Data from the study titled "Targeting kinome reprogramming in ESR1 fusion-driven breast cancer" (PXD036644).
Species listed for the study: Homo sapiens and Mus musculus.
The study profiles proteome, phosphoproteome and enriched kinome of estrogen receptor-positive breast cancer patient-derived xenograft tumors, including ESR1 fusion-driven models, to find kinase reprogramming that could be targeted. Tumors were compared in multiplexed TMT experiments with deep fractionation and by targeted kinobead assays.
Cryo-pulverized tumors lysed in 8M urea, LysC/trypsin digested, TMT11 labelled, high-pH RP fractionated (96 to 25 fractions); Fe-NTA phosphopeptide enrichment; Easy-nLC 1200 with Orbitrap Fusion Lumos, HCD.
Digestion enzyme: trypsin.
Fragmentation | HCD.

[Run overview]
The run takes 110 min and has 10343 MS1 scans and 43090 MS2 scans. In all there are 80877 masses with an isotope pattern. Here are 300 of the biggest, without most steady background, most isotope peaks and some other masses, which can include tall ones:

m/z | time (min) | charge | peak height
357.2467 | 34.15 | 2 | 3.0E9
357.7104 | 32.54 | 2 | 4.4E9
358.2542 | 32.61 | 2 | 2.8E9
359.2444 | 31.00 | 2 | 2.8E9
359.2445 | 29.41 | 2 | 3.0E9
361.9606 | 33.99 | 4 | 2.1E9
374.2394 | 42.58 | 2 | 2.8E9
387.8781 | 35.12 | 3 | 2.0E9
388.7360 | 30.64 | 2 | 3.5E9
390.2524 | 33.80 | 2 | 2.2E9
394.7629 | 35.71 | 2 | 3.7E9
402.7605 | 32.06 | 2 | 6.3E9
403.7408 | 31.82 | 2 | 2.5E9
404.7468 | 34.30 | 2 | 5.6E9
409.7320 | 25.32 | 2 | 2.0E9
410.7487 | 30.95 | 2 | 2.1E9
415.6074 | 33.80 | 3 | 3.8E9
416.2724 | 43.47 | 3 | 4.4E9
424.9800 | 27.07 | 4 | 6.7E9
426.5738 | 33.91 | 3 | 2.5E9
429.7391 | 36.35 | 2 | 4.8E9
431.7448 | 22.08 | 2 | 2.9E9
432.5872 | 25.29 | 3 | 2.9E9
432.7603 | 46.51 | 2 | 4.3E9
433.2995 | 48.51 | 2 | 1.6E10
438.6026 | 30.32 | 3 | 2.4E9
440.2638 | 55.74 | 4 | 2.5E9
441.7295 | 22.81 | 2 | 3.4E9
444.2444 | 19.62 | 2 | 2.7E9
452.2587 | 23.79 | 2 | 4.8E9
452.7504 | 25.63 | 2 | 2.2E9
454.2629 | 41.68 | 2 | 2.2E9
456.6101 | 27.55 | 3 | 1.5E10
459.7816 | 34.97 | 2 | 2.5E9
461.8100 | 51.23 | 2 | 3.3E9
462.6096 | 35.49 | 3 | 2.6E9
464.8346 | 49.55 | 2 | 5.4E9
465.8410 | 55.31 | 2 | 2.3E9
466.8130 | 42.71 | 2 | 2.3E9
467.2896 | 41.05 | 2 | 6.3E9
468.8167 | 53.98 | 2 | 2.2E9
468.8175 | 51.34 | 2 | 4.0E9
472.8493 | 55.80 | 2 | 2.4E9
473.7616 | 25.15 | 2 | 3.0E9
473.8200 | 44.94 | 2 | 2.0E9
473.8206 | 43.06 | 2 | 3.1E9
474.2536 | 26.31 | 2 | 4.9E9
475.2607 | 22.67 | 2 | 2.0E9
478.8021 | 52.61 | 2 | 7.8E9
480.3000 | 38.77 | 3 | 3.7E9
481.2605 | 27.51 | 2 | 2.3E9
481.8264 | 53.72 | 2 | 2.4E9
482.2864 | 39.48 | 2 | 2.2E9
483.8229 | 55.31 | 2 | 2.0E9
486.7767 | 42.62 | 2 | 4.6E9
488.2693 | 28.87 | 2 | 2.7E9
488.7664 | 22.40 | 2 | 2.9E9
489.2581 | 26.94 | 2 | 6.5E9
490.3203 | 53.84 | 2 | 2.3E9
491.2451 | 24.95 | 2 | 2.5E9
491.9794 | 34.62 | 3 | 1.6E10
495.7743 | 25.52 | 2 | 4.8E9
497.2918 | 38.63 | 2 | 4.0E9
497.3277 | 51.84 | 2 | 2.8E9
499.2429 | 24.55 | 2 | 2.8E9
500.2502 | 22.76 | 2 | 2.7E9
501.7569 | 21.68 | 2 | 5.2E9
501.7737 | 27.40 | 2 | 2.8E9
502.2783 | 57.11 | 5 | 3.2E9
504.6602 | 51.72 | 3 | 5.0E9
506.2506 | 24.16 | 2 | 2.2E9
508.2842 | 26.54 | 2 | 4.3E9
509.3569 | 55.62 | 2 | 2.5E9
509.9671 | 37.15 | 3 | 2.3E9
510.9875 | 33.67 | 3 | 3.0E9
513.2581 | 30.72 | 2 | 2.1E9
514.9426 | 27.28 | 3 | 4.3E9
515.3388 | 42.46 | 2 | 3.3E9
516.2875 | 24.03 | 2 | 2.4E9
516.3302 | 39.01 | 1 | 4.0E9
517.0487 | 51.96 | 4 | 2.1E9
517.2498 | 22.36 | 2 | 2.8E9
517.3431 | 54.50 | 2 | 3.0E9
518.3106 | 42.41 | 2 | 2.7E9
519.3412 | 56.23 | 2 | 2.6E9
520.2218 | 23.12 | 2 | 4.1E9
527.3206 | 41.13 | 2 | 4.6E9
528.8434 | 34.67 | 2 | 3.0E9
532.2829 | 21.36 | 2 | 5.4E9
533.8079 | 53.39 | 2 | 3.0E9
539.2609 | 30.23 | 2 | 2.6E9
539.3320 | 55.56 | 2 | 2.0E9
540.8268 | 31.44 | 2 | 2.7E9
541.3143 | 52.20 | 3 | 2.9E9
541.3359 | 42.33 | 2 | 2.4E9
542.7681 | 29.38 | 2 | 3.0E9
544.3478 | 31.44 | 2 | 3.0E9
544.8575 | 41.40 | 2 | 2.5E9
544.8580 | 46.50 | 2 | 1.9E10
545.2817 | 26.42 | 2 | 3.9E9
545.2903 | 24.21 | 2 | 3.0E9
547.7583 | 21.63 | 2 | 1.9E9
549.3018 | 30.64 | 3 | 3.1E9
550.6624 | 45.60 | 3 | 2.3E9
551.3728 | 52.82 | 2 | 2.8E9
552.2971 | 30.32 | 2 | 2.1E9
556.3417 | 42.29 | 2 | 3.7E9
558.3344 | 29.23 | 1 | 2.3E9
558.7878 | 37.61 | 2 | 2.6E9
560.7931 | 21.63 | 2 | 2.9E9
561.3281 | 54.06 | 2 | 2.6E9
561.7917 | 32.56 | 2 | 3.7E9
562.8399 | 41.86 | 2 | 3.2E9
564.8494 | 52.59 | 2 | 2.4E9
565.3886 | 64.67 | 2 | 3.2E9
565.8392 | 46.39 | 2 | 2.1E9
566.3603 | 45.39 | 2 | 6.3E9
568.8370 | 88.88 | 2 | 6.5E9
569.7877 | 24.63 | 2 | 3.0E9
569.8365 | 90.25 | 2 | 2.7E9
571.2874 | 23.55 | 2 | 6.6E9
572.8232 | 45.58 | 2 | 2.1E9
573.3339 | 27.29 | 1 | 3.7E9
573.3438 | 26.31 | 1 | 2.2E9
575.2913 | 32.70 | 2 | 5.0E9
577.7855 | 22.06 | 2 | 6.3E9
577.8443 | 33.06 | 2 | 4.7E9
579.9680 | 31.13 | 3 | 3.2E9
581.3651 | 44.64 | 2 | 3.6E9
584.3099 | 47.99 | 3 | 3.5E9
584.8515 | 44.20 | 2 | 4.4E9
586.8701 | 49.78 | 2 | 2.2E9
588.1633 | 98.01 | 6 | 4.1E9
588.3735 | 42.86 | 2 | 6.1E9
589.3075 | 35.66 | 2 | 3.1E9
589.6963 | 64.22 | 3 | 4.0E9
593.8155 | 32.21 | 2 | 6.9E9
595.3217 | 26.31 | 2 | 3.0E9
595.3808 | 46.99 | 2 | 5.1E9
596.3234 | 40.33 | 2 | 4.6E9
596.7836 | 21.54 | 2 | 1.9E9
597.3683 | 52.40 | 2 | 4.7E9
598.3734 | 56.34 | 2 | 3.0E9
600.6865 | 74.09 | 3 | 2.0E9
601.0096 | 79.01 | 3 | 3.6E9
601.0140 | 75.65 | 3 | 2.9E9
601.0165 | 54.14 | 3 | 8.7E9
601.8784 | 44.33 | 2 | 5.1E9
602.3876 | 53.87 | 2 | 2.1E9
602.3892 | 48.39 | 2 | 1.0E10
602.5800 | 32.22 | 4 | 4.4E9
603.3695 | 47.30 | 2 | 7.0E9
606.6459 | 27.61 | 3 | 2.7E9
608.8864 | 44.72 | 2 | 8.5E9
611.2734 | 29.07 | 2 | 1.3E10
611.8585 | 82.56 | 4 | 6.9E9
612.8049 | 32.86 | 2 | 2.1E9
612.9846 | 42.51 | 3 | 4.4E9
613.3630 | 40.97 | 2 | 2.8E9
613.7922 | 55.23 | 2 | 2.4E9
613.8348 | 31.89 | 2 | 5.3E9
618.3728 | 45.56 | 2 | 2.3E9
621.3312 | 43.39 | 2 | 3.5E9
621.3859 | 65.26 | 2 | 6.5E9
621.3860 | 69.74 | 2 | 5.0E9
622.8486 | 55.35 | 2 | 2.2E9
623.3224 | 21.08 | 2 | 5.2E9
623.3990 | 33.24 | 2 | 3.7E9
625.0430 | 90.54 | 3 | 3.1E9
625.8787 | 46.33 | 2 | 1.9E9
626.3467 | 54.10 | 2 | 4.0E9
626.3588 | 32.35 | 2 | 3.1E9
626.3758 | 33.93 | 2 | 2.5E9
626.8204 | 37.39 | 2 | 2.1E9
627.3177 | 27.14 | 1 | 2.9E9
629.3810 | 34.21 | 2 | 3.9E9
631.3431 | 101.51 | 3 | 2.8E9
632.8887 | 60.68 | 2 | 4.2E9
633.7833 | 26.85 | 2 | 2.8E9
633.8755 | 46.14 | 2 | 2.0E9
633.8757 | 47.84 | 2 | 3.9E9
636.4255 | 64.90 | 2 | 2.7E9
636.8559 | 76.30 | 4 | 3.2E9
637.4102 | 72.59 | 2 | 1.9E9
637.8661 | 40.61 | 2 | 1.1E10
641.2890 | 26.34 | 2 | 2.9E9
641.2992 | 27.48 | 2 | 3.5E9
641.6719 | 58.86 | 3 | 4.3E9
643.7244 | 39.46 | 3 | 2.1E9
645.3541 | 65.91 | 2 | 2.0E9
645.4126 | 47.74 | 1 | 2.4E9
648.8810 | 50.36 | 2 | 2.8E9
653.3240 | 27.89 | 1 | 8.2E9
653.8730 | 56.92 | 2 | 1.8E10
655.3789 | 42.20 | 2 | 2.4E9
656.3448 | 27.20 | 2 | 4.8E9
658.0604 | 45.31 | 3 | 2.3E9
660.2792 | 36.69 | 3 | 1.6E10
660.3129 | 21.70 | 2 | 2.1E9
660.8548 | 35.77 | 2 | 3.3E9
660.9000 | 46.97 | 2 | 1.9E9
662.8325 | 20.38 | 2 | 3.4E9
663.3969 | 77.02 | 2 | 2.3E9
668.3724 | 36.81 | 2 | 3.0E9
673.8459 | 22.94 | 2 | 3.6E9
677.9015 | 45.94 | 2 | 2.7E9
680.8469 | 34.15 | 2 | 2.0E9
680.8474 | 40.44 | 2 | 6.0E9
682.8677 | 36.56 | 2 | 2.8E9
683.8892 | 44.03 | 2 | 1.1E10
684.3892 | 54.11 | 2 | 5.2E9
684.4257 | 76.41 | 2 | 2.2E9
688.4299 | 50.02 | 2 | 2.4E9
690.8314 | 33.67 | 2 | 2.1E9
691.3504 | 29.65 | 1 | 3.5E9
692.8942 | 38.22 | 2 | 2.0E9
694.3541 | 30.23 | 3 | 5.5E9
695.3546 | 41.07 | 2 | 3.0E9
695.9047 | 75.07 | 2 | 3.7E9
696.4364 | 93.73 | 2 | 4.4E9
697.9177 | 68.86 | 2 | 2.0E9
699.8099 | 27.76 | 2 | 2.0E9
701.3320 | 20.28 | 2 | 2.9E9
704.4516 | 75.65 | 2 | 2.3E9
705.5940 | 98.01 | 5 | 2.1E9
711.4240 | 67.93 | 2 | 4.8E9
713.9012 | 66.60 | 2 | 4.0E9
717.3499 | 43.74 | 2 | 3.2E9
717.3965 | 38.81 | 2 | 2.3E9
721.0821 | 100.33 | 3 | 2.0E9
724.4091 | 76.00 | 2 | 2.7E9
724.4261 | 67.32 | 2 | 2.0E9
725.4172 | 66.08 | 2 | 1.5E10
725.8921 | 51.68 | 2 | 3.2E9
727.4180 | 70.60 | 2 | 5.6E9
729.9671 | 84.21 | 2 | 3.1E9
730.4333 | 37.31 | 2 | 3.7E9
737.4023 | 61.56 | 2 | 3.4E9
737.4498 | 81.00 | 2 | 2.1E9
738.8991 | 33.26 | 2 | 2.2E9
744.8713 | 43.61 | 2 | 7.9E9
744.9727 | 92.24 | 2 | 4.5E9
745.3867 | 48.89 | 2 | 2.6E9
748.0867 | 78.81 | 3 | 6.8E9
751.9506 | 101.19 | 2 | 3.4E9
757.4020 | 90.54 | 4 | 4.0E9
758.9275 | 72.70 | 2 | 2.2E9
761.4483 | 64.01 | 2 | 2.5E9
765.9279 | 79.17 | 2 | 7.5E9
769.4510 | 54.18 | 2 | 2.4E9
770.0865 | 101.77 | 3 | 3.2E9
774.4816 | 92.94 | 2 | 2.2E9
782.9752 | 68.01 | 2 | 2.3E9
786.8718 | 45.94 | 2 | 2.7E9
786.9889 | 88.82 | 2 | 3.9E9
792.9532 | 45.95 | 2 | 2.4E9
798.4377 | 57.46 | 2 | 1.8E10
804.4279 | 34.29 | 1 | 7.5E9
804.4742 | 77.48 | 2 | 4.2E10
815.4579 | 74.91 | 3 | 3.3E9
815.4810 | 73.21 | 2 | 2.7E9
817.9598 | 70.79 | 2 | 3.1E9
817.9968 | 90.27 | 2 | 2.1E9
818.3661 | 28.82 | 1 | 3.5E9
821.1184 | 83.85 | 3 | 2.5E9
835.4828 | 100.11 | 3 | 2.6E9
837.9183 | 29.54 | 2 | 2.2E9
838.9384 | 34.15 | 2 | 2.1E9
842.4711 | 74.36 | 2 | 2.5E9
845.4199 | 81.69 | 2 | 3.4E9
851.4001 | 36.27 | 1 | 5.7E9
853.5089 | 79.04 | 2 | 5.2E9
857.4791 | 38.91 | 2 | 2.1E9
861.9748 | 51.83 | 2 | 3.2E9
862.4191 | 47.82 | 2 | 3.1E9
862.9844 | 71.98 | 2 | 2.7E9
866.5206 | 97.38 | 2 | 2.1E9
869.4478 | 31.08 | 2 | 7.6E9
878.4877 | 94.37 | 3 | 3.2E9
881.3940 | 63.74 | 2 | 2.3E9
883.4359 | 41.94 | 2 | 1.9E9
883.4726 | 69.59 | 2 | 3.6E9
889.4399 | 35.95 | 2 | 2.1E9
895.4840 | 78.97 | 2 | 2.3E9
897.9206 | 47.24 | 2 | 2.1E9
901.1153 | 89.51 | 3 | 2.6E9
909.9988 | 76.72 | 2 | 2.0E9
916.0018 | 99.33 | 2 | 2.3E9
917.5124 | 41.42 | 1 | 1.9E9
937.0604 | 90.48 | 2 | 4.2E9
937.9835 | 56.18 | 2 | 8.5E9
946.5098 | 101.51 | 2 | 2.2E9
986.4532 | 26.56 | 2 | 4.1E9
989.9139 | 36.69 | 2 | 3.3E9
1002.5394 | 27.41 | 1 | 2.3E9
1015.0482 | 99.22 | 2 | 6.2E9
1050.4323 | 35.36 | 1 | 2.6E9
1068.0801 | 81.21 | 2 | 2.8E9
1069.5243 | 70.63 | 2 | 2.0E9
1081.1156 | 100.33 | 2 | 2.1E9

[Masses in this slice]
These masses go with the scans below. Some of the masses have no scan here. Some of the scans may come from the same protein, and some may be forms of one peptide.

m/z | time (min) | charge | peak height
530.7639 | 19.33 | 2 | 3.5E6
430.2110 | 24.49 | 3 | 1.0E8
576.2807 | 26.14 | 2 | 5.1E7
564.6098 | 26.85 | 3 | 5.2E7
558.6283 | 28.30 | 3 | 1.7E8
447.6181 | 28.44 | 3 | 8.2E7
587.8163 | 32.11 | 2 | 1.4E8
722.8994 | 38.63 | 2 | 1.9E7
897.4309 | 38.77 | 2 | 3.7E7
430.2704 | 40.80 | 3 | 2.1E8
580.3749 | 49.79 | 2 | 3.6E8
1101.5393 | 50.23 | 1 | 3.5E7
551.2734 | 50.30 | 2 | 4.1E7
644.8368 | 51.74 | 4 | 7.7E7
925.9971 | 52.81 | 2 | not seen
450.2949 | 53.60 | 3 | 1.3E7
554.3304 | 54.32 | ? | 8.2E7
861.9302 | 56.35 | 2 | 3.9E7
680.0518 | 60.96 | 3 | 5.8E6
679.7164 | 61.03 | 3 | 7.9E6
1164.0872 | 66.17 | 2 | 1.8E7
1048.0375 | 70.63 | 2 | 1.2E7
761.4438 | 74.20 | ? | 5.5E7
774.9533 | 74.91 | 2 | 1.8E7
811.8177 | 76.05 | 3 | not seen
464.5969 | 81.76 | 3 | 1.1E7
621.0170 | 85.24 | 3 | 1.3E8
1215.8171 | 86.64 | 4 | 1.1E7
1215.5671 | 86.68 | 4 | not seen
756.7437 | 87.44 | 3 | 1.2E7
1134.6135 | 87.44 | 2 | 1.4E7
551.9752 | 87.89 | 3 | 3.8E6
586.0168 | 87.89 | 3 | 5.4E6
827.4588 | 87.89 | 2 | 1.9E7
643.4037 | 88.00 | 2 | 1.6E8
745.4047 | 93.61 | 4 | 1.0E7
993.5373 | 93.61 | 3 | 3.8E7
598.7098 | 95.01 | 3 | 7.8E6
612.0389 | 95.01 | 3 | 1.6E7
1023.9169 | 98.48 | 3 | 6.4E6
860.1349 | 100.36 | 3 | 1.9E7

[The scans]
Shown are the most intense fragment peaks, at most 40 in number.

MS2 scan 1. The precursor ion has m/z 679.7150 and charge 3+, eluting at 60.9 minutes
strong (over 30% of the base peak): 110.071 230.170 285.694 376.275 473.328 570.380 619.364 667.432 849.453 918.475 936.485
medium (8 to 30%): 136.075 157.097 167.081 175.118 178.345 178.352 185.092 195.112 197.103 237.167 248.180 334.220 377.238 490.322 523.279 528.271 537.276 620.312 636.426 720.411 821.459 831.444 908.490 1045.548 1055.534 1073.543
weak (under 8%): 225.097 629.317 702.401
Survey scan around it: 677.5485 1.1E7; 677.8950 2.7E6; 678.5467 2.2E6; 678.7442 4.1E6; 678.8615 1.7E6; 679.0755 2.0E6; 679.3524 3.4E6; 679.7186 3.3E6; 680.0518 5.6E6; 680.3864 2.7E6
Interpretation: (tmt)-FLETESHPSIPPPK(tmt) (near certain, 99%)
Protein: Thyroid receptor-interacting protein 11 (TRIP11, Q15643, Homo sapiens)
Ions assigned:
110.071 immonium H
157.097 PS-28 internal
167.081 PS-18 internal
185.092 PS internal
195.112 PP internal
197.103 SH-28 internal
225.097 SH internal
230.170 whole tag
237.167 y2^2
285.694 y3^2
334.220 y4^2
376.275 y1
377.238 b1
473.328 y2
490.322 b2
528.271 b7-18^2
537.276 b7^2
570.380 y3
619.364 b3
620.312 b9-18^2
629.317 b9^2
667.432 y4
702.401 b4-18
720.411 b4
821.459 a5
831.444 b13^2
849.453 b5
908.490 a6
918.475 b6-18
936.485 b6
1045.548 a7
1055.534 b7-18
1073.543 b7

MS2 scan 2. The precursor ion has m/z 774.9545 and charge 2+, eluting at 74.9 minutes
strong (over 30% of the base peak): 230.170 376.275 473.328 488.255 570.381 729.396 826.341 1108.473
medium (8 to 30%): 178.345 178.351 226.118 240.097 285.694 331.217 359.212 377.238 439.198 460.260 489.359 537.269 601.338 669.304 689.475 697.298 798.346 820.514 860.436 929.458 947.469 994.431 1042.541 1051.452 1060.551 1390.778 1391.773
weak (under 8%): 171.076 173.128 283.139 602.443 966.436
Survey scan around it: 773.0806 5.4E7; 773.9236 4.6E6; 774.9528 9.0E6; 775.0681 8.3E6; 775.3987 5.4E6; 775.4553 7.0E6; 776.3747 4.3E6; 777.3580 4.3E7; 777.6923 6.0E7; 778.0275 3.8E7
Interpretation: (tmt)-EELQMSLLK(tmt) (near certain, 99%)
Protein: Thyroid receptor-interacting protein 11 (TRIP11, Q15643, Homo sapiens)
Ions assigned:
230.170 whole tag
331.217 a1
359.212 b1
376.275 y1
460.260 a2
488.255 b2
489.359 y2
601.338 b3
602.443 y3
689.475 y4
729.396 b4
820.514 y5
860.436 b5
929.458 b6-18
947.469 b6
1042.541 b7-18
1060.551 b7

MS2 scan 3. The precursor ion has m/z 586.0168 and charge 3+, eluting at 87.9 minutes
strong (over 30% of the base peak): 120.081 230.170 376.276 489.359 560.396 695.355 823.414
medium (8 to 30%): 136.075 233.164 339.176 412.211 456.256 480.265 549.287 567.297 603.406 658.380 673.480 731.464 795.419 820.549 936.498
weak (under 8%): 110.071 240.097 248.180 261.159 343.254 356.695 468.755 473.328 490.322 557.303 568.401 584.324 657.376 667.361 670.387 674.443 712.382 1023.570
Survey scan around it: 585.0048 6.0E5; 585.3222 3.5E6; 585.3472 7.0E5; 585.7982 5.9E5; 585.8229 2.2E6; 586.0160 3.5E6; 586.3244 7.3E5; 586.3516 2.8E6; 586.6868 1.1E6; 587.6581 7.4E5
Interpretation: (tmt)-SYSQQLFLALK(tmt) (near certain, 99%)
Protein: Serine/threonine-protein kinase PRP4 homolog (PRP4K, Q13523, Homo sapiens)
Ions assigned:
120.081 immonium F
136.075 immonium Y
230.170 whole tag
233.164 LF-28 internal
261.159 LF internal
376.276 y1
480.265 b2
489.359 y2
549.287 b3-18
560.396 y3
567.297 b3
667.361 a4
673.480 y4
695.355 b4
795.419 a5
820.549 y5
823.414 b5
936.498 b6

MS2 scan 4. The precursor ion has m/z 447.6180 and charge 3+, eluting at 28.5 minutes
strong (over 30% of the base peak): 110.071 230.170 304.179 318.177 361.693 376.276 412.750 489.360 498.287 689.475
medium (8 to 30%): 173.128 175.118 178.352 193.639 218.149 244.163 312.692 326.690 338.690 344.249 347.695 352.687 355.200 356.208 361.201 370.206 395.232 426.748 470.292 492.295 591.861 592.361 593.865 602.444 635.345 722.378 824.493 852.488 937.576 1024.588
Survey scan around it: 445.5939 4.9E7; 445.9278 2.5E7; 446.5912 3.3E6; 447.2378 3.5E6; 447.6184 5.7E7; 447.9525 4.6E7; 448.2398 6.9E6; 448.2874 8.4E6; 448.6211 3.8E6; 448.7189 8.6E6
Interpretation: (tmt)-REHSLIK(tmt) (likely, 80%)
Ions assigned:
110.071 immonium H
193.639 b1^2
230.170 whole tag
318.177 b3-17^2
326.690 b3^2
361.201 b4-18^2
361.693 b4-17^2
370.206 b4^2
376.276 y1
426.748 b5^2
489.360 y2
498.287 b2-17
602.444 y3
635.345 b3-17
689.475 y4
722.378 b4-17
824.493 a5
852.488 b5

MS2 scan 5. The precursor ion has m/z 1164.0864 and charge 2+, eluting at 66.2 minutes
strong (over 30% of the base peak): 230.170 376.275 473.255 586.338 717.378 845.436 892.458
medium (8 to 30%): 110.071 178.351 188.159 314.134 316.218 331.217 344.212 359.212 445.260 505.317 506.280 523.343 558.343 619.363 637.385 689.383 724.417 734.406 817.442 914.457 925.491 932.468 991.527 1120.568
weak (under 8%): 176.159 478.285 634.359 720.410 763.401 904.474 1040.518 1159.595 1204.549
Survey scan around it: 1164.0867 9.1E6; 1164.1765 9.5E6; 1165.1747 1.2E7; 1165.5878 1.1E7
Interpretation: (tmt)-NELMQSLNQDSNSNFK(tmt) (near certain, 99%)
Protein: Thyroid receptor-interacting protein 11 (TRIP11, Q15643, Homo sapiens)
Ions assigned:
230.170 whole tag
316.218 a1
344.212 b1
376.275 y1
445.260 a2
473.255 b2
523.343 y2
558.343 a3
586.338 b3
637.385 y3
689.383 a4
717.378 b4
724.417 y4
817.442 a5
845.436 b5
904.474 a6
914.457 b6-18
925.491 y6
932.468 b6
1040.518 y7
1159.595 b8

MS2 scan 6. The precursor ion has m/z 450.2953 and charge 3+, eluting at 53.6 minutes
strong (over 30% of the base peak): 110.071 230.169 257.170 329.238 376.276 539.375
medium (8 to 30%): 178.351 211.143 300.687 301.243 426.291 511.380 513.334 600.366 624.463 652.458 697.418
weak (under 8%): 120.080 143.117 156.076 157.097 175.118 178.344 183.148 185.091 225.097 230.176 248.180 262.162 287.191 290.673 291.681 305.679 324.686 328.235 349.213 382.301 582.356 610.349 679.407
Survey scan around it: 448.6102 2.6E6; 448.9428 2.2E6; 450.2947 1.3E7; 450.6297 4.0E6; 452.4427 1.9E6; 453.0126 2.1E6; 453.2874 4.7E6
Interpretation: (tmt)-VPLLPSHK(tmt) (near certain, 99%)
Protein: Grainyhead-like protein 1 homolog (GRHL1, Q9NZI5, Homo sapiens)
Ions assigned:
110.071 immonium H
157.097 PS-28 internal
183.148 PL-28 internal
185.091 PS internal
211.143 PL internal
225.097 SH internal
230.169 whole tag
257.170 y2^2
291.681 y3-18^2
300.687 y3^2
301.243 a1
329.238 b1
349.213 y4^2
376.276 y1
426.291 b2
511.380 a3
513.334 y2
539.375 b3
582.356 y3-18
600.366 y3
624.463 a4
652.458 b4
679.407 y4-18
697.418 y4

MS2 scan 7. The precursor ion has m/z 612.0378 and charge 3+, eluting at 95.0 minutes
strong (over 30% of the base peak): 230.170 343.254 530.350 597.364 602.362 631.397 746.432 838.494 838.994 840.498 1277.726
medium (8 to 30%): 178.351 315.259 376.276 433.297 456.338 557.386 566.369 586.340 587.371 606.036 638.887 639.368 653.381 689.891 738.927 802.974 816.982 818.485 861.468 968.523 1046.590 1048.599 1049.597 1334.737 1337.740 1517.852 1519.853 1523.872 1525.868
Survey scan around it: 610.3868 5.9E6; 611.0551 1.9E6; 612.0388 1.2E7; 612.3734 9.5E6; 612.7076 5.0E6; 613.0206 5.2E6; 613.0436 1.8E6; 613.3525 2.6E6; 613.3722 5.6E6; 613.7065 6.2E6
Interpretation: (tmt)-ILTPLVSLDTPGK(tmt) + a sodium ion in place of a proton (+21.982 Da) (site open) (very likely, 90%)
Protein: Glyoxalase domain-containing protein 4 (Glod4, Q9CPV4, Mus musculus)
Ions assigned:
230.170 whole tag
315.259 a1
343.254 b1
376.276 y1
433.297 y2
456.338 b2
530.350 y3
557.386 b3
606.036 precursor-18^3
631.397 y4
639.368 y10^2
689.891 y11^2
746.432 y12^2
968.523 y7
1277.726 y10

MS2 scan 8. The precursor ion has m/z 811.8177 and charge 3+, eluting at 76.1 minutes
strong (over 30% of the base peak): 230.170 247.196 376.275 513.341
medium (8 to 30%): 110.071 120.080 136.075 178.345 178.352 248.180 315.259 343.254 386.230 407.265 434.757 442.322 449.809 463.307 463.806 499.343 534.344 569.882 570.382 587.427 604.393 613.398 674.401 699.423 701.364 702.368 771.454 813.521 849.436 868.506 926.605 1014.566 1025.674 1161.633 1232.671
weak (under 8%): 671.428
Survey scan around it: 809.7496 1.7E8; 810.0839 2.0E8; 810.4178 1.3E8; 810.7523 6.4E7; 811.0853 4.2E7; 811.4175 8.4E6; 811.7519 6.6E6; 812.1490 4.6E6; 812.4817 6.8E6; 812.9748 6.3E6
Interpretation: (tmt)-K(tmt)PELVISYLPPGM(ox)ASK(tmt) (near certain, 99%)
Protein: General transcription factor II-I (GTF2I, P78347, Homo sapiens)
Ions assigned:
136.075 immonium Y
230.170 whole tag
376.275 y1
407.265 b3^2
463.307 y2
463.806 b4^2
513.341 b5^2
534.344 y3
569.882 b6^2
570.382 b6^2+i
587.427 b1
604.393 b7-18^2
613.398 b7^2
674.401 y5-64
771.454 y6-64
813.521 b3
868.506 y7-64
926.605 b4
1025.674 b5

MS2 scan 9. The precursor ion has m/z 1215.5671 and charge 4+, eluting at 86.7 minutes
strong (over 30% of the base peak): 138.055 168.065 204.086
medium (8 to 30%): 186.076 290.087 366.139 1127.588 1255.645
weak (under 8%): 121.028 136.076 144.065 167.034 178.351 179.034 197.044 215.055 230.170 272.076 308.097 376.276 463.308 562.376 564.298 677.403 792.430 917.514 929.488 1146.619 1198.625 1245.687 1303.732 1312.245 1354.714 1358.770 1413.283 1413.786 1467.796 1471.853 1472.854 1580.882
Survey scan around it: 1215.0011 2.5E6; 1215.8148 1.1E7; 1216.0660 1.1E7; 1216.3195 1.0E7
Interpretation: no reliable match

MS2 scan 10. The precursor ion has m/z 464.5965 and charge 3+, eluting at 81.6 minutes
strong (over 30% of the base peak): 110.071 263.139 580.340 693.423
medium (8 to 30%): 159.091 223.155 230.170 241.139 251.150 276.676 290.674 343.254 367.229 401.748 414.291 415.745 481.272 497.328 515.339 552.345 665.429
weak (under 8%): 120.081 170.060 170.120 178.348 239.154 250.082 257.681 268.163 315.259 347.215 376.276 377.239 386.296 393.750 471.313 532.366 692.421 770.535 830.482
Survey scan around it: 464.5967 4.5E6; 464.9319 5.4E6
Interpretation: (tmt)-HNVLHLWPF (near certain, 98%)
Protein: [F-actin]-monooxygenase MICAL1 (MICAL1, Q8TDZ2, Homo sapiens)
Ions assigned:
110.071 immonium H
120.081 immonium F
159.091 immonium W
223.155 LH-28 internal
230.170 whole tag
241.139 b2^2
251.150 LH internal
263.139 y2
290.674 b3^2
347.215 b4^2
367.229 b1
415.745 b5^2
481.272 b2
552.345 a3
580.340 b3
665.429 a4
693.423 b4
830.482 b5

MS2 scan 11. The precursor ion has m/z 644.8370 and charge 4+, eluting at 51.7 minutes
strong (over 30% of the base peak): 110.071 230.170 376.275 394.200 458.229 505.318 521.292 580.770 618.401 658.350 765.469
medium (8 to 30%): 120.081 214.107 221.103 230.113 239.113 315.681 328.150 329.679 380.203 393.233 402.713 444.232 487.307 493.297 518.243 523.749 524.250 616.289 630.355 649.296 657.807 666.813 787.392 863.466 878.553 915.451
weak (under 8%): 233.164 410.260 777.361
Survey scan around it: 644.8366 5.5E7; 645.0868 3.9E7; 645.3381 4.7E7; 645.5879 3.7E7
Interpretation: (tmt)-YQHEQMNATHTQLFLEK(tmt) (near certain, 99%)
Protein: Thyroid receptor-interacting protein 11 (TRIP11, Q15643, Homo sapiens)
Ions assigned:
110.071 immonium H
120.081 immonium F
221.103 TH-18 internal
230.113 TQ internal
230.170 whole tag
239.113 TH internal
329.679 b3^2
376.275 y1
393.233 b1
394.200 b4^2
458.229 b5^2
487.307 y2-18
493.297 a2
505.318 y2
521.292 b2
523.749 b6^2
524.250 b11^3
580.770 b7^2
616.289 b8^2
618.401 y3
630.355 a3
657.807 b9-18^2
658.350 b3
666.813 b9^2
765.469 y4
787.392 b4
878.553 y5
915.451 b5

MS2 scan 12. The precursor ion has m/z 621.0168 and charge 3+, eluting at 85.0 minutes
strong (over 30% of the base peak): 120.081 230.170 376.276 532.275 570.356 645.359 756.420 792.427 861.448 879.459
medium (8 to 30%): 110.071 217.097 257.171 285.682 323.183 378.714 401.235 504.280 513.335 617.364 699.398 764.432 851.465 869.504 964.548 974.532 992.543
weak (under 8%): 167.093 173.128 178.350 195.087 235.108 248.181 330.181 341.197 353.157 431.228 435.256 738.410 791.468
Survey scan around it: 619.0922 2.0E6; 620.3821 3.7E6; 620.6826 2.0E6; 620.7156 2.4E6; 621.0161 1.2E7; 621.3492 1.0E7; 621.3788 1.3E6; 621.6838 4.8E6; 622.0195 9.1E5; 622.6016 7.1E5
Interpretation: (tmt)-GNMLFSLIGEGHK(tmt) (near certain, 99%)
Protein: NHL repeat-containing protein 2 (NHLRC2, Q8NBF2, Homo sapiens)
Ions assigned:
110.071 immonium H
120.081 immonium F
167.093 GH-28 internal
195.087 GH internal
217.097 FS-18 internal
230.170 whole tag
235.108 FS internal
257.171 y2^2
285.682 y3^2
341.197 y4-18^2
376.276 y1
378.714 y5^2
401.235 b2
435.256 y6^2
504.280 a3
513.335 y2
532.275 b3
570.356 y3
617.364 a4
645.359 b4
699.398 y4
738.410 y5-18
756.420 y5
764.432 a5
792.427 b5
851.465 a6
861.448 b6-18
869.504 y6
879.459 b6
964.548 a7
974.532 b7-18
992.543 b7

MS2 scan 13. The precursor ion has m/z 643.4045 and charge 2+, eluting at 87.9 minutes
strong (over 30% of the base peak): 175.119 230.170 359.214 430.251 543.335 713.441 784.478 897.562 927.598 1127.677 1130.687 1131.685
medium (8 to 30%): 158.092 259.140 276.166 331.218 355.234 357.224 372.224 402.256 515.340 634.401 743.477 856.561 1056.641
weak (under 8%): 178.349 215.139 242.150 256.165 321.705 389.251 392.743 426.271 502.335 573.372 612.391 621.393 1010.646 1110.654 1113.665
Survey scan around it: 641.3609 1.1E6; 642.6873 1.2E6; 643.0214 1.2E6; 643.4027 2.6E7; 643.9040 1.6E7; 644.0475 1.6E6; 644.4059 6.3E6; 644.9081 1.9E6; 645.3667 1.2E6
Interpretation: (tmt)-EAIVAALLTR (near certain, 99%)
Protein: Probable ATP-dependent RNA helicase DDX27 (DDX27, Q96GQ7, Homo sapiens)
Ions assigned:
158.092 y1-17
175.119 y1
215.139 LT internal
230.170 whole tag
242.150 VAA internal
256.165 AAL internal
259.140 y2-17
276.166 y2
331.218 a1
355.234 AIVA internal
359.214 b1
372.224 y3-17
389.251 y3
402.256 a2
430.251 b2
502.335 y4
515.340 a3
543.335 b3
573.372 y5
634.401 precursor-18^2
713.441 b5
743.477 y7
784.478 b6
856.561 y8
897.562 b7
927.598 y9
1010.646 b8

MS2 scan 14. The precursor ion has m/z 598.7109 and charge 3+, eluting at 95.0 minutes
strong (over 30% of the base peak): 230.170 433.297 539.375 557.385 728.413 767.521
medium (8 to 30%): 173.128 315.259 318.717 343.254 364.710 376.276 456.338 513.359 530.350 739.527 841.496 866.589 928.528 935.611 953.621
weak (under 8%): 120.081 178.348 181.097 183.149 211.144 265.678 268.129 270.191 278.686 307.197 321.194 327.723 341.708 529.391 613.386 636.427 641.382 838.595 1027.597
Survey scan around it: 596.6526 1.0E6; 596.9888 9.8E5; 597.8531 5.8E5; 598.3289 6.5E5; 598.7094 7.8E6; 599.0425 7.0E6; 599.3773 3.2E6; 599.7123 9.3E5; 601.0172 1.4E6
Compared with scan 7, this peptide measures about 39.98 Da lighter. Shared peaks include that scan's b1, b2, b3, y1, y2 and y3. Moved by the same mass: that scan's y7 to 928.528.
Interpretation: (tmt)-ILTPLVSLDT(-h2o)PGK(tmt) (likely, 80%) / (tmt)-ILTPLVSLD(-h2o)TPGK(tmt) (long shot, 10%)
Protein: Glyoxalase domain-containing protein 4 (Glod4, Q9CPV4, Mus musculus)
Ions assigned for the first candidate:
181.097 T(-h2o)P internal
183.149 PL-28 internal
211.144 PL internal
230.170 whole tag
265.678 y3^2
307.197 y4^2
315.259 a1
343.254 b1
364.710 y5^2
376.276 y1
433.297 y2
456.338 b2
529.391 a3
530.350 y3
539.375 b3-18
557.385 b3
613.386 y4
636.427 b4-18
728.413 y5
739.527 a5
767.521 b5
838.595 a6
841.496 y6
866.589 b6
928.528 y7
935.611 b7-18
953.621 b7
1027.597 y8

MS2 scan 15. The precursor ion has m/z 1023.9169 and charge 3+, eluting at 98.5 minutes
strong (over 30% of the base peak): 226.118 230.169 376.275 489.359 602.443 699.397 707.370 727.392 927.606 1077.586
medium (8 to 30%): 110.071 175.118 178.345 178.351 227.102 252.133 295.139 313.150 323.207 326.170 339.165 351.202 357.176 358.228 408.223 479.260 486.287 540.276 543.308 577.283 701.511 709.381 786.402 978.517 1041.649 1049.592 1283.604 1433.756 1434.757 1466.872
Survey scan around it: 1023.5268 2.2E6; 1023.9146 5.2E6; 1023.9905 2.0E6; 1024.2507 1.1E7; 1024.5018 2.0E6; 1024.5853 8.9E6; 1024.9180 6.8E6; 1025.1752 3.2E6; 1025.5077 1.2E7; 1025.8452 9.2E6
Interpretation: (tmt)-QQGPSPPGVQLDVAPQSLNPEVLLK(tmt) (near certain, 99%)
Protein: Bcl-2-like protein 13 (Bcl2l13, P59017, Mus musculus)
Ions assigned:
226.118 PQ internal
227.102 PE internal
230.169 whole tag
252.133 PPG internal
295.139 PQS-18 internal
313.150 PQS internal
326.170 PEV internal
339.165 GPSP internal
351.202 PPGV internal
357.176 QLD internal
358.228 b1
376.275 y1
479.260 PPGVQ internal
486.287 b2
489.359 y2
540.276 PQSLN internal
543.308 b3
602.443 y3
699.397 a5
701.511 y4
709.381 b5-18
727.392 b5
927.606 y6
978.517 b8
1041.649 y7
1049.592 a9
1077.586 b9
1433.756 b12
1434.757 b12+i
1466.872 y11

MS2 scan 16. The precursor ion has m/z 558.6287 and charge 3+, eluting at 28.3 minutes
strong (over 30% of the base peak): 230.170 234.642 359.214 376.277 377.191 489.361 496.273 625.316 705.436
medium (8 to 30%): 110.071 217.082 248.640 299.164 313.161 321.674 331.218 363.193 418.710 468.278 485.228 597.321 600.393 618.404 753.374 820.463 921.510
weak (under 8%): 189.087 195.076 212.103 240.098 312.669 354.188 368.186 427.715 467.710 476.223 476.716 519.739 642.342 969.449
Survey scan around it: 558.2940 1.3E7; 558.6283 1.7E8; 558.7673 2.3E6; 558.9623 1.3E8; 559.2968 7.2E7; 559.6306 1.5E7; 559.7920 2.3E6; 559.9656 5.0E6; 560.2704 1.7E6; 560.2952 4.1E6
Interpretation: (tmt)-EHEQTDSEIK(tmt) (near certain, 99%)
Protein: Thyroid receptor-interacting protein 11 (TRIP11, Q15643, Homo sapiens)
Ions assigned:
110.071 immonium H
189.087 TD-28 internal
217.082 TD internal
230.170 whole tag
248.640 b2^2
313.161 b3^2
331.218 a1
359.214 b1
368.186 b4-18^2
376.277 y1
377.191 b4^2
418.710 b5-18^2
427.715 b5^2
468.278 a2
476.223 b6-18^2
476.716 b6-17^2
485.228 b6^2
489.361 y2
496.273 b2
519.739 b7-18^2
597.321 a3
600.393 y3-18
618.404 y3
625.316 b3
705.436 y4
753.374 b4
820.463 y5
921.510 y6
969.449 b6

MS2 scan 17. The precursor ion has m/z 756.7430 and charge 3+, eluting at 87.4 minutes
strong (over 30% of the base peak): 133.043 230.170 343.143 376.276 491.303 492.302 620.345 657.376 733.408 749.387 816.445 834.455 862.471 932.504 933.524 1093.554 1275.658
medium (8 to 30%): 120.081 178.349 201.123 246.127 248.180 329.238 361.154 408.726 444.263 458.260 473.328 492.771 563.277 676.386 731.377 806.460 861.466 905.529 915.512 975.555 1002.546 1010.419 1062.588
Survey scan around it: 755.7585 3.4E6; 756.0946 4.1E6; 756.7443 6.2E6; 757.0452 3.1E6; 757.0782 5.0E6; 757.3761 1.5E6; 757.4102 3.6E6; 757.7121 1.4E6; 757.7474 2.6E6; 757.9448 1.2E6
Interpretation: (tmt)-VYPSGTVC(cam)LSILEEDK(tmt) (near certain, 99%)
Protein: SUMO-conjugating enzyme UBC9 (UBE2I, P63279, Homo sapiens)
Ions assigned:
133.043 immonium C(cam)
201.123 TV internal
230.170 whole tag
329.238 b1
343.143 TVC(cam)-18 internal
361.154 TVC(cam) internal
376.276 y1
491.303 y2
492.302 b2
620.345 y3
676.386 b4
731.377 y4-18
733.408 b5
749.387 y4
806.460 a6
816.445 b6-18
834.455 b6
862.471 y5
905.529 a7
915.512 b7-18
933.524 b7
975.555 y6
1062.588 y7
1093.554 b8
1275.658 b10-18

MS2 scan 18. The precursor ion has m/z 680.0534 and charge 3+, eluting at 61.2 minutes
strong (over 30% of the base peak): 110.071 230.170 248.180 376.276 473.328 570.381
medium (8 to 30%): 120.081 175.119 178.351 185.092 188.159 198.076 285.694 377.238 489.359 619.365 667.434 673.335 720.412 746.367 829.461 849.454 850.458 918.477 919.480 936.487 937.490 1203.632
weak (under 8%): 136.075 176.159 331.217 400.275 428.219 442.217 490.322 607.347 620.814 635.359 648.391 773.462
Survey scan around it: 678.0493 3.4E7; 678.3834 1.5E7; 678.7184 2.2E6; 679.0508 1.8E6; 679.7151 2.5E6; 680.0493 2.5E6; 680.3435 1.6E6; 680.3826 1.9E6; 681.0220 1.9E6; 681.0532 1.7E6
Interpretation: (tmt)-FLETESHPSIPPPK(tmt) picked at isotope +1 (near certain, 99%)
Protein: Thyroid receptor-interacting protein 11 (TRIP11, Q15643, Homo sapiens)
Ions assigned:
110.071 immonium H
120.081 immonium F
185.092 PS internal
230.170 whole tag
285.694 y3^2
376.276 y1
377.238 b1
473.328 y2
490.322 b2
570.381 y3
619.365 b3
667.434 y4
720.412 b4
849.454 b5
850.458 b5+i
918.477 b6-18
919.480 b6-18+i
936.487 b6
937.490 b6+i

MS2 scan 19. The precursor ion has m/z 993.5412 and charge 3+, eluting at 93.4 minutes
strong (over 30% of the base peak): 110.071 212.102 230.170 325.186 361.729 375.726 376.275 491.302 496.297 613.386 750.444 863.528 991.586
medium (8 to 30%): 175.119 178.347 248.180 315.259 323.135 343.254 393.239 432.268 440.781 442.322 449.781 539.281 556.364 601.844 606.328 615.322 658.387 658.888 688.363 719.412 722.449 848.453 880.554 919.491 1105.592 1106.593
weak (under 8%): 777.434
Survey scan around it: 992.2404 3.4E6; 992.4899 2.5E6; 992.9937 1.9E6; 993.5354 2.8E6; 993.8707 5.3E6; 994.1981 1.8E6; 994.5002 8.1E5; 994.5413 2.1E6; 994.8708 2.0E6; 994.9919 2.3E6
Interpretation: (tmt)-IVNGHLQPNLVDLC(cam)ASVAELDDK(tmt) (near certain, 99%)
Protein: Nuclear pore complex protein Nup93 (NUP93, Q8N1F7, Homo sapiens)
Ions assigned:
110.071 immonium H
212.102 PN internal
230.170 whole tag
315.259 a1
325.186 PNL internal
343.254 b1
375.726 b5^2
376.275 y1
432.268 b6^2
442.322 b2
491.302 y2
496.297 b7^2
539.281 PNLVD internal
556.364 b3
601.844 b9^2
606.328 y3
613.386 b4
658.387 b10^2
658.888 b10^2+i
719.412 y4
722.449 a5
750.444 b5
848.453 y5
863.528 b6
919.491 y6
991.586 b7
1105.592 y8
1106.593 y8+i

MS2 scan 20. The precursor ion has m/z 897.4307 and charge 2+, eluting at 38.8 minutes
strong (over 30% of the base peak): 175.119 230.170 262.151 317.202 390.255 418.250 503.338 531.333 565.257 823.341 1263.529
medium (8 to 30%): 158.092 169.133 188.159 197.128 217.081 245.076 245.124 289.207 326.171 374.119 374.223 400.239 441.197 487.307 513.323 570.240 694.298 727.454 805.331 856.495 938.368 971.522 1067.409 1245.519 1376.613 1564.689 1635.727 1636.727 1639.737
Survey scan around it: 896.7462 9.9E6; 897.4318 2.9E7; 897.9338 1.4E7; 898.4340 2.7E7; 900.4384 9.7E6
Interpretation: (tmt)-STLPVEDEESSESR (near certain, 99%)
Protein: General transcription factor II-I (GTF2I, P78347, Homo sapiens)
Ions assigned:
158.092 y1-17
169.133 PV-28 internal
175.119 y1
197.128 PV internal
217.081 ES internal
230.170 whole tag
245.076 ED internal
245.124 y2-17
262.151 y2
289.207 a1
317.202 b1
326.171 PVE internal
374.119 EDE internal
390.255 a2
400.239 b2-18
418.250 b2
441.197 PVED internal
503.338 a3
513.323 b3-18
531.333 b3
565.257 y5
570.240 PVEDE internal
694.298 y6
727.454 b5
805.331 y7-18
823.341 y7
856.495 b6
938.368 y8
971.522 b7
1067.409 y9
1245.519 y11-18
1263.529 y11
1376.613 y12

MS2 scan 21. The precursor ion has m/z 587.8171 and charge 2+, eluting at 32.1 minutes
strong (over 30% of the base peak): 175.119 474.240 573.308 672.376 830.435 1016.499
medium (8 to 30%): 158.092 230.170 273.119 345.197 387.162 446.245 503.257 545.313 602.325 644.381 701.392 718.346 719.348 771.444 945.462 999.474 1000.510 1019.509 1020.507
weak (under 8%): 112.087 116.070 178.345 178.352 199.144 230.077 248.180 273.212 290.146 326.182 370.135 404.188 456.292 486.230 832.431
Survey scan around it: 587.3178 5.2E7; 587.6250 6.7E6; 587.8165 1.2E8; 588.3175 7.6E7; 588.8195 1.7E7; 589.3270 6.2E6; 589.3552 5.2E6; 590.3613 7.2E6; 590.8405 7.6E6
Interpretation: (tmt)-DEVVVNDR (near certain, 99%)
Protein: Tissue alpha-L-fucosidase (FUCA1, P04066, Homo sapiens)
Ions assigned:
112.087 immonium R-17
158.092 y1-17
175.119 y1
199.144 VV internal
230.077 ND internal
230.170 whole tag
273.119 y2-17
290.146 y2
345.197 b1
387.162 y3-17
404.188 y3
446.245 a2
474.240 b2
486.230 y4-17
503.257 y4
545.313 a3
573.308 b3
602.325 y5
644.381 a4
672.376 b4
701.392 y6
771.444 b5
830.435 y7
1000.510 b7

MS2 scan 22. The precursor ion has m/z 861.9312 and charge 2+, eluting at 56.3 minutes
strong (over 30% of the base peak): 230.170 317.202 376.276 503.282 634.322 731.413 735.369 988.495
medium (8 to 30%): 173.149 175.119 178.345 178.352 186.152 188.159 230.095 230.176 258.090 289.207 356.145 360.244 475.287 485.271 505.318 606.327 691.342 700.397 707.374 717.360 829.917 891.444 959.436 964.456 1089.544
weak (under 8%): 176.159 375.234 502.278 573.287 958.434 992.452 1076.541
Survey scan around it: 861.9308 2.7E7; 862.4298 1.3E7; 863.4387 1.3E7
Interpretation: (tmt)-SWMTPC(cam)PEEK(tmt) (near certain, 99%)
Protein: Phosphatidylinositol-glycan-specific phospholipase D (Gpld1, O70362, Mus musculus)
Ions assigned:
230.095 PC(cam)-28 internal
230.170 whole tag
258.090 PC(cam) internal
289.207 a1
317.202 b1
356.145 PEE internal
376.276 y1
475.287 a2
485.271 b2-18
503.282 b2
505.318 y2
606.327 a3
634.322 b3
707.374 a4
717.360 b4-18
731.413 y4
735.369 b4
891.444 y5
964.456 a6
988.495 y6
992.452 b6
1089.544 y7

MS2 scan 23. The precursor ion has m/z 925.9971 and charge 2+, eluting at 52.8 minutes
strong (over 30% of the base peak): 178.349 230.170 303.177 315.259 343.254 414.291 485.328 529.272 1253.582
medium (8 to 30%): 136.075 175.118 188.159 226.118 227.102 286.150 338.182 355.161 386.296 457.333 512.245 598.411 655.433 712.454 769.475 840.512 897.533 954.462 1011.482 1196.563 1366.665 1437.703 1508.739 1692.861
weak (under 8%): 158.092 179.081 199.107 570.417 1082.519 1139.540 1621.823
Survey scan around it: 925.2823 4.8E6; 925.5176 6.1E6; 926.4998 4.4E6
Interpretation: (tmt)-LAALGGGAGPGAAEPEQR (near certain, 99%)
Protein: Taperin (TPRN, Q4KMQ1, Homo sapiens)
Ions assigned:
158.092 y1-17
175.118 y1
199.107 EP-28 internal
226.118 AGP internal
227.102 EP internal
230.170 whole tag
286.150 y2-17
303.177 y2
315.259 a1
343.254 b1
355.161 PEQ internal
386.296 a2
414.291 b2
457.333 a3
485.328 b3
512.245 y4-17
529.272 y4
570.417 a4
598.411 b4
655.433 b5
712.454 b6
769.475 b7
840.512 b8
897.533 b9
954.462 y9
1011.482 y10
1082.519 y11
1139.540 y12
1196.563 y13
1253.582 y14
1366.665 y15
1437.703 y16
1508.739 y17

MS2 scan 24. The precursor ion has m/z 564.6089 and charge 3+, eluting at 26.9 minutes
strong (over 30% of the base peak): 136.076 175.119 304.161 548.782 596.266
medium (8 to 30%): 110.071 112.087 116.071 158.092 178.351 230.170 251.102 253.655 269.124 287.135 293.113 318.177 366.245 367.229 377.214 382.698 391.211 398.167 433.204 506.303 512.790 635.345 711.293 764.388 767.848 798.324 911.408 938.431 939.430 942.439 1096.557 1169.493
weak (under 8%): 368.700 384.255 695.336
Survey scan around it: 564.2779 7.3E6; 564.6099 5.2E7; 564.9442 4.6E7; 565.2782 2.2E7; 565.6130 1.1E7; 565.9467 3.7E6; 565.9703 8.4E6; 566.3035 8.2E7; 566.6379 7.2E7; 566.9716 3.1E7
Interpretation: (tmt)-HREELSDYEER (near certain, 99%)
Protein: Thyroid receptor-interacting protein 11 (TRIP11, Q15643, Homo sapiens)
Ions assigned:
110.071 immonium H
112.087 immonium R-17
136.076 immonium Y
158.092 y1-17
175.119 y1
230.170 whole tag
253.655 b2-17^2
287.135 y2-17
293.113 YE internal
304.161 y2
318.177 b3-17^2
367.229 b1
382.698 b4-17^2
391.211 b4^2
433.204 y3
506.303 b2-17
548.782 b7^2
596.266 y4
635.345 b3-17
711.293 y5
764.388 b4-17
798.324 y6
911.408 y7
1096.557 b7
1169.493 y9

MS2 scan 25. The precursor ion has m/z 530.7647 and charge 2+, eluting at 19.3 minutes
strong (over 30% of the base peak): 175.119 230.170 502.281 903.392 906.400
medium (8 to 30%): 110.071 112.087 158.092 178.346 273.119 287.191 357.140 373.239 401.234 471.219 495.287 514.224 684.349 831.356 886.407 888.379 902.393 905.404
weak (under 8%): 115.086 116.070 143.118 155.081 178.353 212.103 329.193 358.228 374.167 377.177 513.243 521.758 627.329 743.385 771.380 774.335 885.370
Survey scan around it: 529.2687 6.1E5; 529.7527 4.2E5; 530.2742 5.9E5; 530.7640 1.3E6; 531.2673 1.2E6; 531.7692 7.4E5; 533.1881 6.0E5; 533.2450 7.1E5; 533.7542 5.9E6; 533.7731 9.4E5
Interpretation: (tmt)-GNEPGSDR (near certain, 99%)
Protein: Regulation of nuclear pre-mRNA domain-containing protein 2 (RPRD2, Q5VT52, Homo sapiens)
Ions assigned:
112.087 immonium R-17
155.081 PG internal
158.092 y1-17
175.119 y1
230.170 whole tag
273.119 y2-17
287.191 b1
357.140 PGSD internal
373.239 a2
377.177 y3
401.234 b2
502.281 a3
514.224 y5-17
521.758 precursor-18^2
627.329 b4
684.349 b5
743.385 a6
771.380 b6
774.335 y7
886.407 b7

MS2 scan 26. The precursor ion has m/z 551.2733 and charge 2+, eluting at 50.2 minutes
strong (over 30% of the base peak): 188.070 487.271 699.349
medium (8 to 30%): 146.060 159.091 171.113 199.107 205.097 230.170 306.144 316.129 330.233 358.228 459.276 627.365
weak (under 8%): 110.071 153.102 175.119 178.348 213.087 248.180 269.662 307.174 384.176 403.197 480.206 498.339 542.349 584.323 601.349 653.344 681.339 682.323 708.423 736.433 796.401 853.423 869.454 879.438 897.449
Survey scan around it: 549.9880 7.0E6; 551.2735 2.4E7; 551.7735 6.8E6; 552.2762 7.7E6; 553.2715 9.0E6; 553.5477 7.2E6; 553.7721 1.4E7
Interpretation: (tmt)-QEPDPTW (near certain, 99%)
Protein: General transcription factor II-I (GTF2I, P78347, Homo sapiens)
Ions assigned:
159.091 immonium W
171.113 PT-28 internal
199.107 PT internal
205.097 y1
213.087 PD internal
230.170 whole tag
306.144 y2
330.233 a1
358.228 b1
403.197 y3
459.276 a2
487.271 b2
584.323 b3
681.339 b4-18
682.323 b4-17
699.349 b4
796.401 b5
869.454 a6
879.438 b6-18
897.449 b6

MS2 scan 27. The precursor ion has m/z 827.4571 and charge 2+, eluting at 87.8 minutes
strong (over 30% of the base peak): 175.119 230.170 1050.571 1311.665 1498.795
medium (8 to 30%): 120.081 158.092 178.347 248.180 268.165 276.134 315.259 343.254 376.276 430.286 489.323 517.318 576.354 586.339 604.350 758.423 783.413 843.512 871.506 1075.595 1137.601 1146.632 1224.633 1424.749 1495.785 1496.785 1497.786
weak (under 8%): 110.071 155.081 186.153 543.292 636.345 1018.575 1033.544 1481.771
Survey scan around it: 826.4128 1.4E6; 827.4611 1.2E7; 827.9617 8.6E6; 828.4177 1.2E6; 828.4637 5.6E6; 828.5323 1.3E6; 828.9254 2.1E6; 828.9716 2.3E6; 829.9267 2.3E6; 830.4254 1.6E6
Interpretation: (tmt)-LSSSPGLFGAFSVR (near certain, 99%)
Protein: Regulation of nuclear pre-mRNA domain-containing protein 2 (RPRD2, Q5VT52, Homo sapiens)
Ions assigned:
120.081 immonium F
155.081 PG internal
158.092 y1-17
175.119 y1
230.170 whole tag
268.165 PGL internal
276.134 FGA internal
315.259 a1
343.254 b1
430.286 b2
489.323 a3
517.318 b3
543.292 PGLFGA internal
576.354 a4
586.339 b4-18
604.350 b4
636.345 y6
758.423 b6
783.413 y7
843.512 a7
871.506 b7
1018.575 b8
1033.544 y10-17
1050.571 y10
1075.595 b9
1137.601 y11
1146.632 b10
1224.633 y12
1311.665 y13

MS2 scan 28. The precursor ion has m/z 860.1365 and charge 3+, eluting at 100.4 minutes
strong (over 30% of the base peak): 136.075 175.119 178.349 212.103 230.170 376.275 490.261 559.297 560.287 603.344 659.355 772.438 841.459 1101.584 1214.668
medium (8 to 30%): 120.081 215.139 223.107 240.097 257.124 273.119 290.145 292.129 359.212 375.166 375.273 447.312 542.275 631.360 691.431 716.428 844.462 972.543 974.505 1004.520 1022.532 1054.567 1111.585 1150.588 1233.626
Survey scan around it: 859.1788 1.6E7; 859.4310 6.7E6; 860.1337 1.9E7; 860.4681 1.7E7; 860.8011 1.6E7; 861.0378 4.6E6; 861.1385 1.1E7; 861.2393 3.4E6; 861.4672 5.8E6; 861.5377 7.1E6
Interpretation: (tmt)-ENSVLSYQTILEQQILSIDR (near certain, 99%)
Protein: Protein phosphatase 1L (PPM1L, Q5SGD2, Homo sapiens)
Ions assigned:
136.075 immonium Y
175.119 y1
215.139 TI internal
230.170 whole tag
257.124 QQ internal
273.119 y2-17
290.145 y2
292.129 YQ internal
359.212 b1
490.261 y4
542.275 b3-18
560.287 b3
603.344 y5
631.360 a4
659.355 b4
716.428 y6
772.438 b5
841.459 b6-18
972.543 y8
1004.520 b7-18
1022.532 b7
1101.584 y9
1150.588 b8
1214.668 y10
1233.626 b9-18

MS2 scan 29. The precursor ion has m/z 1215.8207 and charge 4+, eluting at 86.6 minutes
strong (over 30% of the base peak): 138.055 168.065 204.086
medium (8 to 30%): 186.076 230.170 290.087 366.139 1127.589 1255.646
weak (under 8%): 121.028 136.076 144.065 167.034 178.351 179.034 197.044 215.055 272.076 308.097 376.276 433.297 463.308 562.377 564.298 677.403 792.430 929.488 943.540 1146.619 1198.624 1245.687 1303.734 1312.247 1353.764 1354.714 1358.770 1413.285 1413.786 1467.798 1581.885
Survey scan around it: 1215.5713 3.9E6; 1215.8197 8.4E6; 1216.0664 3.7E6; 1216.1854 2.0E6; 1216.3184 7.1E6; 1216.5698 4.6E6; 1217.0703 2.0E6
Interpretation: none found

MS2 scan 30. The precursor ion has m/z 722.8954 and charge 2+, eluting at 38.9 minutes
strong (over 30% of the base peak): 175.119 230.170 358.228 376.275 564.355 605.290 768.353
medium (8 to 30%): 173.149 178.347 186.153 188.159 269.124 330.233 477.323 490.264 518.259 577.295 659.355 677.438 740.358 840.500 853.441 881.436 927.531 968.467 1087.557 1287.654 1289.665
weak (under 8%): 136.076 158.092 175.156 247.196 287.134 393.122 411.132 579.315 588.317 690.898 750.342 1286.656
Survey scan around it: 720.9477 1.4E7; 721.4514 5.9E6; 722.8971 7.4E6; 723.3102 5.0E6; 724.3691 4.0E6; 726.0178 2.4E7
Interpretation: (tmt)-QC(cam)SYISTK(tmt) (near certain, 99%)
Protein: KAT8 regulatory NSL complex subunit 2 (KANSL2, Q9H9L4, Homo sapiens)
Ions assigned:
136.076 immonium Y
230.170 whole tag
330.233 a1
358.228 b1
376.275 y1
393.122 C(cam)SY-18 internal
411.132 C(cam)SY internal
477.323 y2
490.264 a2
518.259 b2
564.355 y3
577.295 a3
605.290 b3
677.438 y4
740.358 a4
750.342 b4-18
768.353 b4
840.500 y5
853.441 a5
881.436 b5
927.531 y6
968.467 b6
1087.557 y7

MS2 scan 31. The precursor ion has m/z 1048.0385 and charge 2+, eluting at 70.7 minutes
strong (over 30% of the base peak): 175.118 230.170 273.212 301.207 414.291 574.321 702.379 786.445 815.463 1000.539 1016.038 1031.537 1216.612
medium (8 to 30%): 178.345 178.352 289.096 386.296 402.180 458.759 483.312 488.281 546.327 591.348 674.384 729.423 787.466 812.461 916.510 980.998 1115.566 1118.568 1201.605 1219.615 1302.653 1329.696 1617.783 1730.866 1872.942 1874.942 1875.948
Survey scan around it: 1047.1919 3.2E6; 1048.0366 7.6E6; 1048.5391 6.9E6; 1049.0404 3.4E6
Interpretation: (tmt)-ALC(cam)QITDSTM(ox)LQAIER (near certain, 99%)
Protein: Coatomer subunit gamma-1 (COPG1, Q9Y678, Homo sapiens)
Ions assigned:
175.118 y1
230.170 whole tag
273.212 a1
289.096 C(cam)Q internal
301.207 b1
386.296 a2
402.180 LC(cam)Q internal
414.291 b2
488.281 y4
546.327 a3
574.321 b3
674.384 a4
702.379 b4
729.423 y6
787.466 a5
812.461 y7-64
815.463 b5
916.510 b6
1000.539 y9-64
1016.038 precursor-64^2
1031.537 b7
1115.566 y10-64
1118.568 b8
1201.605 b9-18
1216.612 y11-64
1219.615 b9
1302.653 b10-64
1329.696 y12-64
1617.783 y14-64
1730.866 y15-64

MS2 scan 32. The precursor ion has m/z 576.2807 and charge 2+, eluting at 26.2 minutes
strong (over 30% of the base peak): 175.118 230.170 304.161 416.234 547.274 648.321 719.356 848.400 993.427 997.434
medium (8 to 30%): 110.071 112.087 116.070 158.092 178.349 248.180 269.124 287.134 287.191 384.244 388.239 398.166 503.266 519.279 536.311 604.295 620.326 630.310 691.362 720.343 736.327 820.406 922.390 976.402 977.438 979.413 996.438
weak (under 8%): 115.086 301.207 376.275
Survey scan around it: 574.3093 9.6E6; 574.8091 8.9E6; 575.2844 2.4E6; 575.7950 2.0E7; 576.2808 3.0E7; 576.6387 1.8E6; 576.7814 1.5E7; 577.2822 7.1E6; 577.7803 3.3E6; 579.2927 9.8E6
Interpretation: (tmt)-GEMTAEER (near certain, 99%)
Protein: Probable ATP-dependent RNA helicase DDX27 (DDX27, Q96GQ7, Homo sapiens)
Ions assigned:
112.087 immonium R-17
158.092 y1-17
175.118 y1
230.170 whole tag
287.134 y2-17
287.191 b1
304.161 y2
388.239 a2
416.234 b2
519.279 a3
547.274 b3
620.326 a4
630.310 b4-18
648.321 b4
691.362 a5
719.356 b5
736.327 y6
820.406 a6
848.400 b6
977.438 b7

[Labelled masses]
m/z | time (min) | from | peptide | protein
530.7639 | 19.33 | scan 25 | (tmt)-GNEPGSDR | RPRD2
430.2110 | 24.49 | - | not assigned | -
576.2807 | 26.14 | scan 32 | (tmt)-GEMTAEER | DDX27
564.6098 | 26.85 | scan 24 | (tmt)-HREELSDYEER | TRIP11
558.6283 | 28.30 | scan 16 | (tmt)-EHEQTDSEIK(tmt) | TRIP11
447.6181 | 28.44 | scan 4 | (tmt)-REHSLIK(tmt) (uncertain) | -
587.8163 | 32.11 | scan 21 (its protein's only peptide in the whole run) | (tmt)-DEVVVNDR | FUCA1 (rests on one peptide)
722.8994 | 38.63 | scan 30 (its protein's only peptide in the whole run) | (tmt)-QC(cam)SYISTK(tmt) | KANSL2 (rests on one peptide)
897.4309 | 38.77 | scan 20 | (tmt)-STLPVEDEESSESR | GTF2I
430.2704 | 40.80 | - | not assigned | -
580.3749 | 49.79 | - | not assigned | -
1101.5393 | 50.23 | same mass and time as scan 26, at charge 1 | (tmt)-QEPDPTW | GTF2I
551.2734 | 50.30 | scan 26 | (tmt)-QEPDPTW | GTF2I
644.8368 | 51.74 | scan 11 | (tmt)-YQHEQMNATHTQLFLEK(tmt) | TRIP11
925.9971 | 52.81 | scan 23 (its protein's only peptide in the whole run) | (tmt)-LAALGGGAGPGAAEPEQR | TPRN (rests on one peptide)
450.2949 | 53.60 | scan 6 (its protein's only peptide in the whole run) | (tmt)-VPLLPSHK(tmt) | GRHL1 (rests on one peptide)
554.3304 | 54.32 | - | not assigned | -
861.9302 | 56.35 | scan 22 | (tmt)-SWMTPC(cam)PEEK(tmt) | Gpld1
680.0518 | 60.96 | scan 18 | (tmt)-FLETESHPSIPPPK(tmt) picked at isotope +1 | TRIP11
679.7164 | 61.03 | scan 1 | (tmt)-FLETESHPSIPPPK(tmt) | TRIP11
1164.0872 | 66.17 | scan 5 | (tmt)-NELMQSLNQDSNSNFK(tmt) | TRIP11
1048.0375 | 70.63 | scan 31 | (tmt)-ALC(cam)QITDSTM(ox)LQAIER | COPG1
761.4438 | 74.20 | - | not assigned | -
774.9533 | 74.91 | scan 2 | (tmt)-EELQMSLLK(tmt) | TRIP11
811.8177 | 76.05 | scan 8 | (tmt)-K(tmt)PELVISYLPPGM(ox)ASK(tmt) | GTF2I
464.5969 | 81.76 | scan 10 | (tmt)-HNVLHLWPF | MICAL1
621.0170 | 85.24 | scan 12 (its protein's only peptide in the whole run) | (tmt)-GNMLFSLIGEGHK(tmt) | NHLRC2 (rests on one peptide)
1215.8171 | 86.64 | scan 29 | not assigned | -
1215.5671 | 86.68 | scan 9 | not assigned | -
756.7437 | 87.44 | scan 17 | (tmt)-VYPSGTVC(cam)LSILEEDK(tmt) | UBE2I
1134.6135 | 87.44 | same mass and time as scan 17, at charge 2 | (tmt)-VYPSGTVC(cam)LSILEEDK(tmt) | UBE2I
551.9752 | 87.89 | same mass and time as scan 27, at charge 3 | (tmt)-LSSSPGLFGAFSVR | RPRD2
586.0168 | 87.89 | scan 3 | (tmt)-SYSQQLFLALK(tmt) | PRP4K
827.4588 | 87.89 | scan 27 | (tmt)-LSSSPGLFGAFSVR | RPRD2
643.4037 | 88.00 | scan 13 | (tmt)-EAIVAALLTR | DDX27
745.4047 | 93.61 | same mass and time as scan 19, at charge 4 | (tmt)-IVNGHLQPNLVDLC(cam)ASVAELDDK(tmt) | NUP93
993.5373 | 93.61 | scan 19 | (tmt)-IVNGHLQPNLVDLC(cam)ASVAELDDK(tmt) | NUP93
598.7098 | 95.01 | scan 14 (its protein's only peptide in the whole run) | (tmt)-ILTPLVSLDT(-h2o)PGK(tmt) (site uncertain) | Glod4 (rests on one peptide)
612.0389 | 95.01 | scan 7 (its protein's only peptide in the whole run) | (tmt)-ILTPLVSLDTPGK(tmt) and a sodium ion in place of a proton (+21.982 Da), position not fixed by the fragments | Glod4 (rests on one peptide)
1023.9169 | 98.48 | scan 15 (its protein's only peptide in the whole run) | (tmt)-QQGPSPPGVQLDVAPQSLNPEVLLK(tmt) | Bcl2l13 (rests on one peptide)
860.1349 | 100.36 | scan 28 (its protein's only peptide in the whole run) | (tmt)-ENSVLSYQTILEQQILSIDR | PPM1L (rests on one peptide)

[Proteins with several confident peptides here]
- Scans 1, 2, 5, 11, 16, 18 and 24: 6 peptides of Thyroid receptor-interacting protein 11 (TRIP11, Q15643, Homo sapiens). These scans cover residues 254-264, 439-447, 625-640, 945-961, 1387-1396 and 1867-1880 of its 1979 residues.
- Scans 8, 20 and 26: 3 peptides of General transcription factor II-I (GTF2I, P78347, Homo sapiens). These scans cover residues 7-20, 645-660 and 992-998 of its 998 residues.
- Scans 13 and 32: 2 peptides of Probable ATP-dependent RNA helicase DDX27 (DDX27, Q96GQ7, Homo sapiens). These scans cover residues 420-429 and 661-668 of its 765 residues.
- Scans 25 and 27: 2 peptides of Regulation of nuclear pre-mRNA domain-containing protein 2 (RPRD2, Q5VT52, Homo sapiens). These scans cover residues 906-927 of its 1461 residues.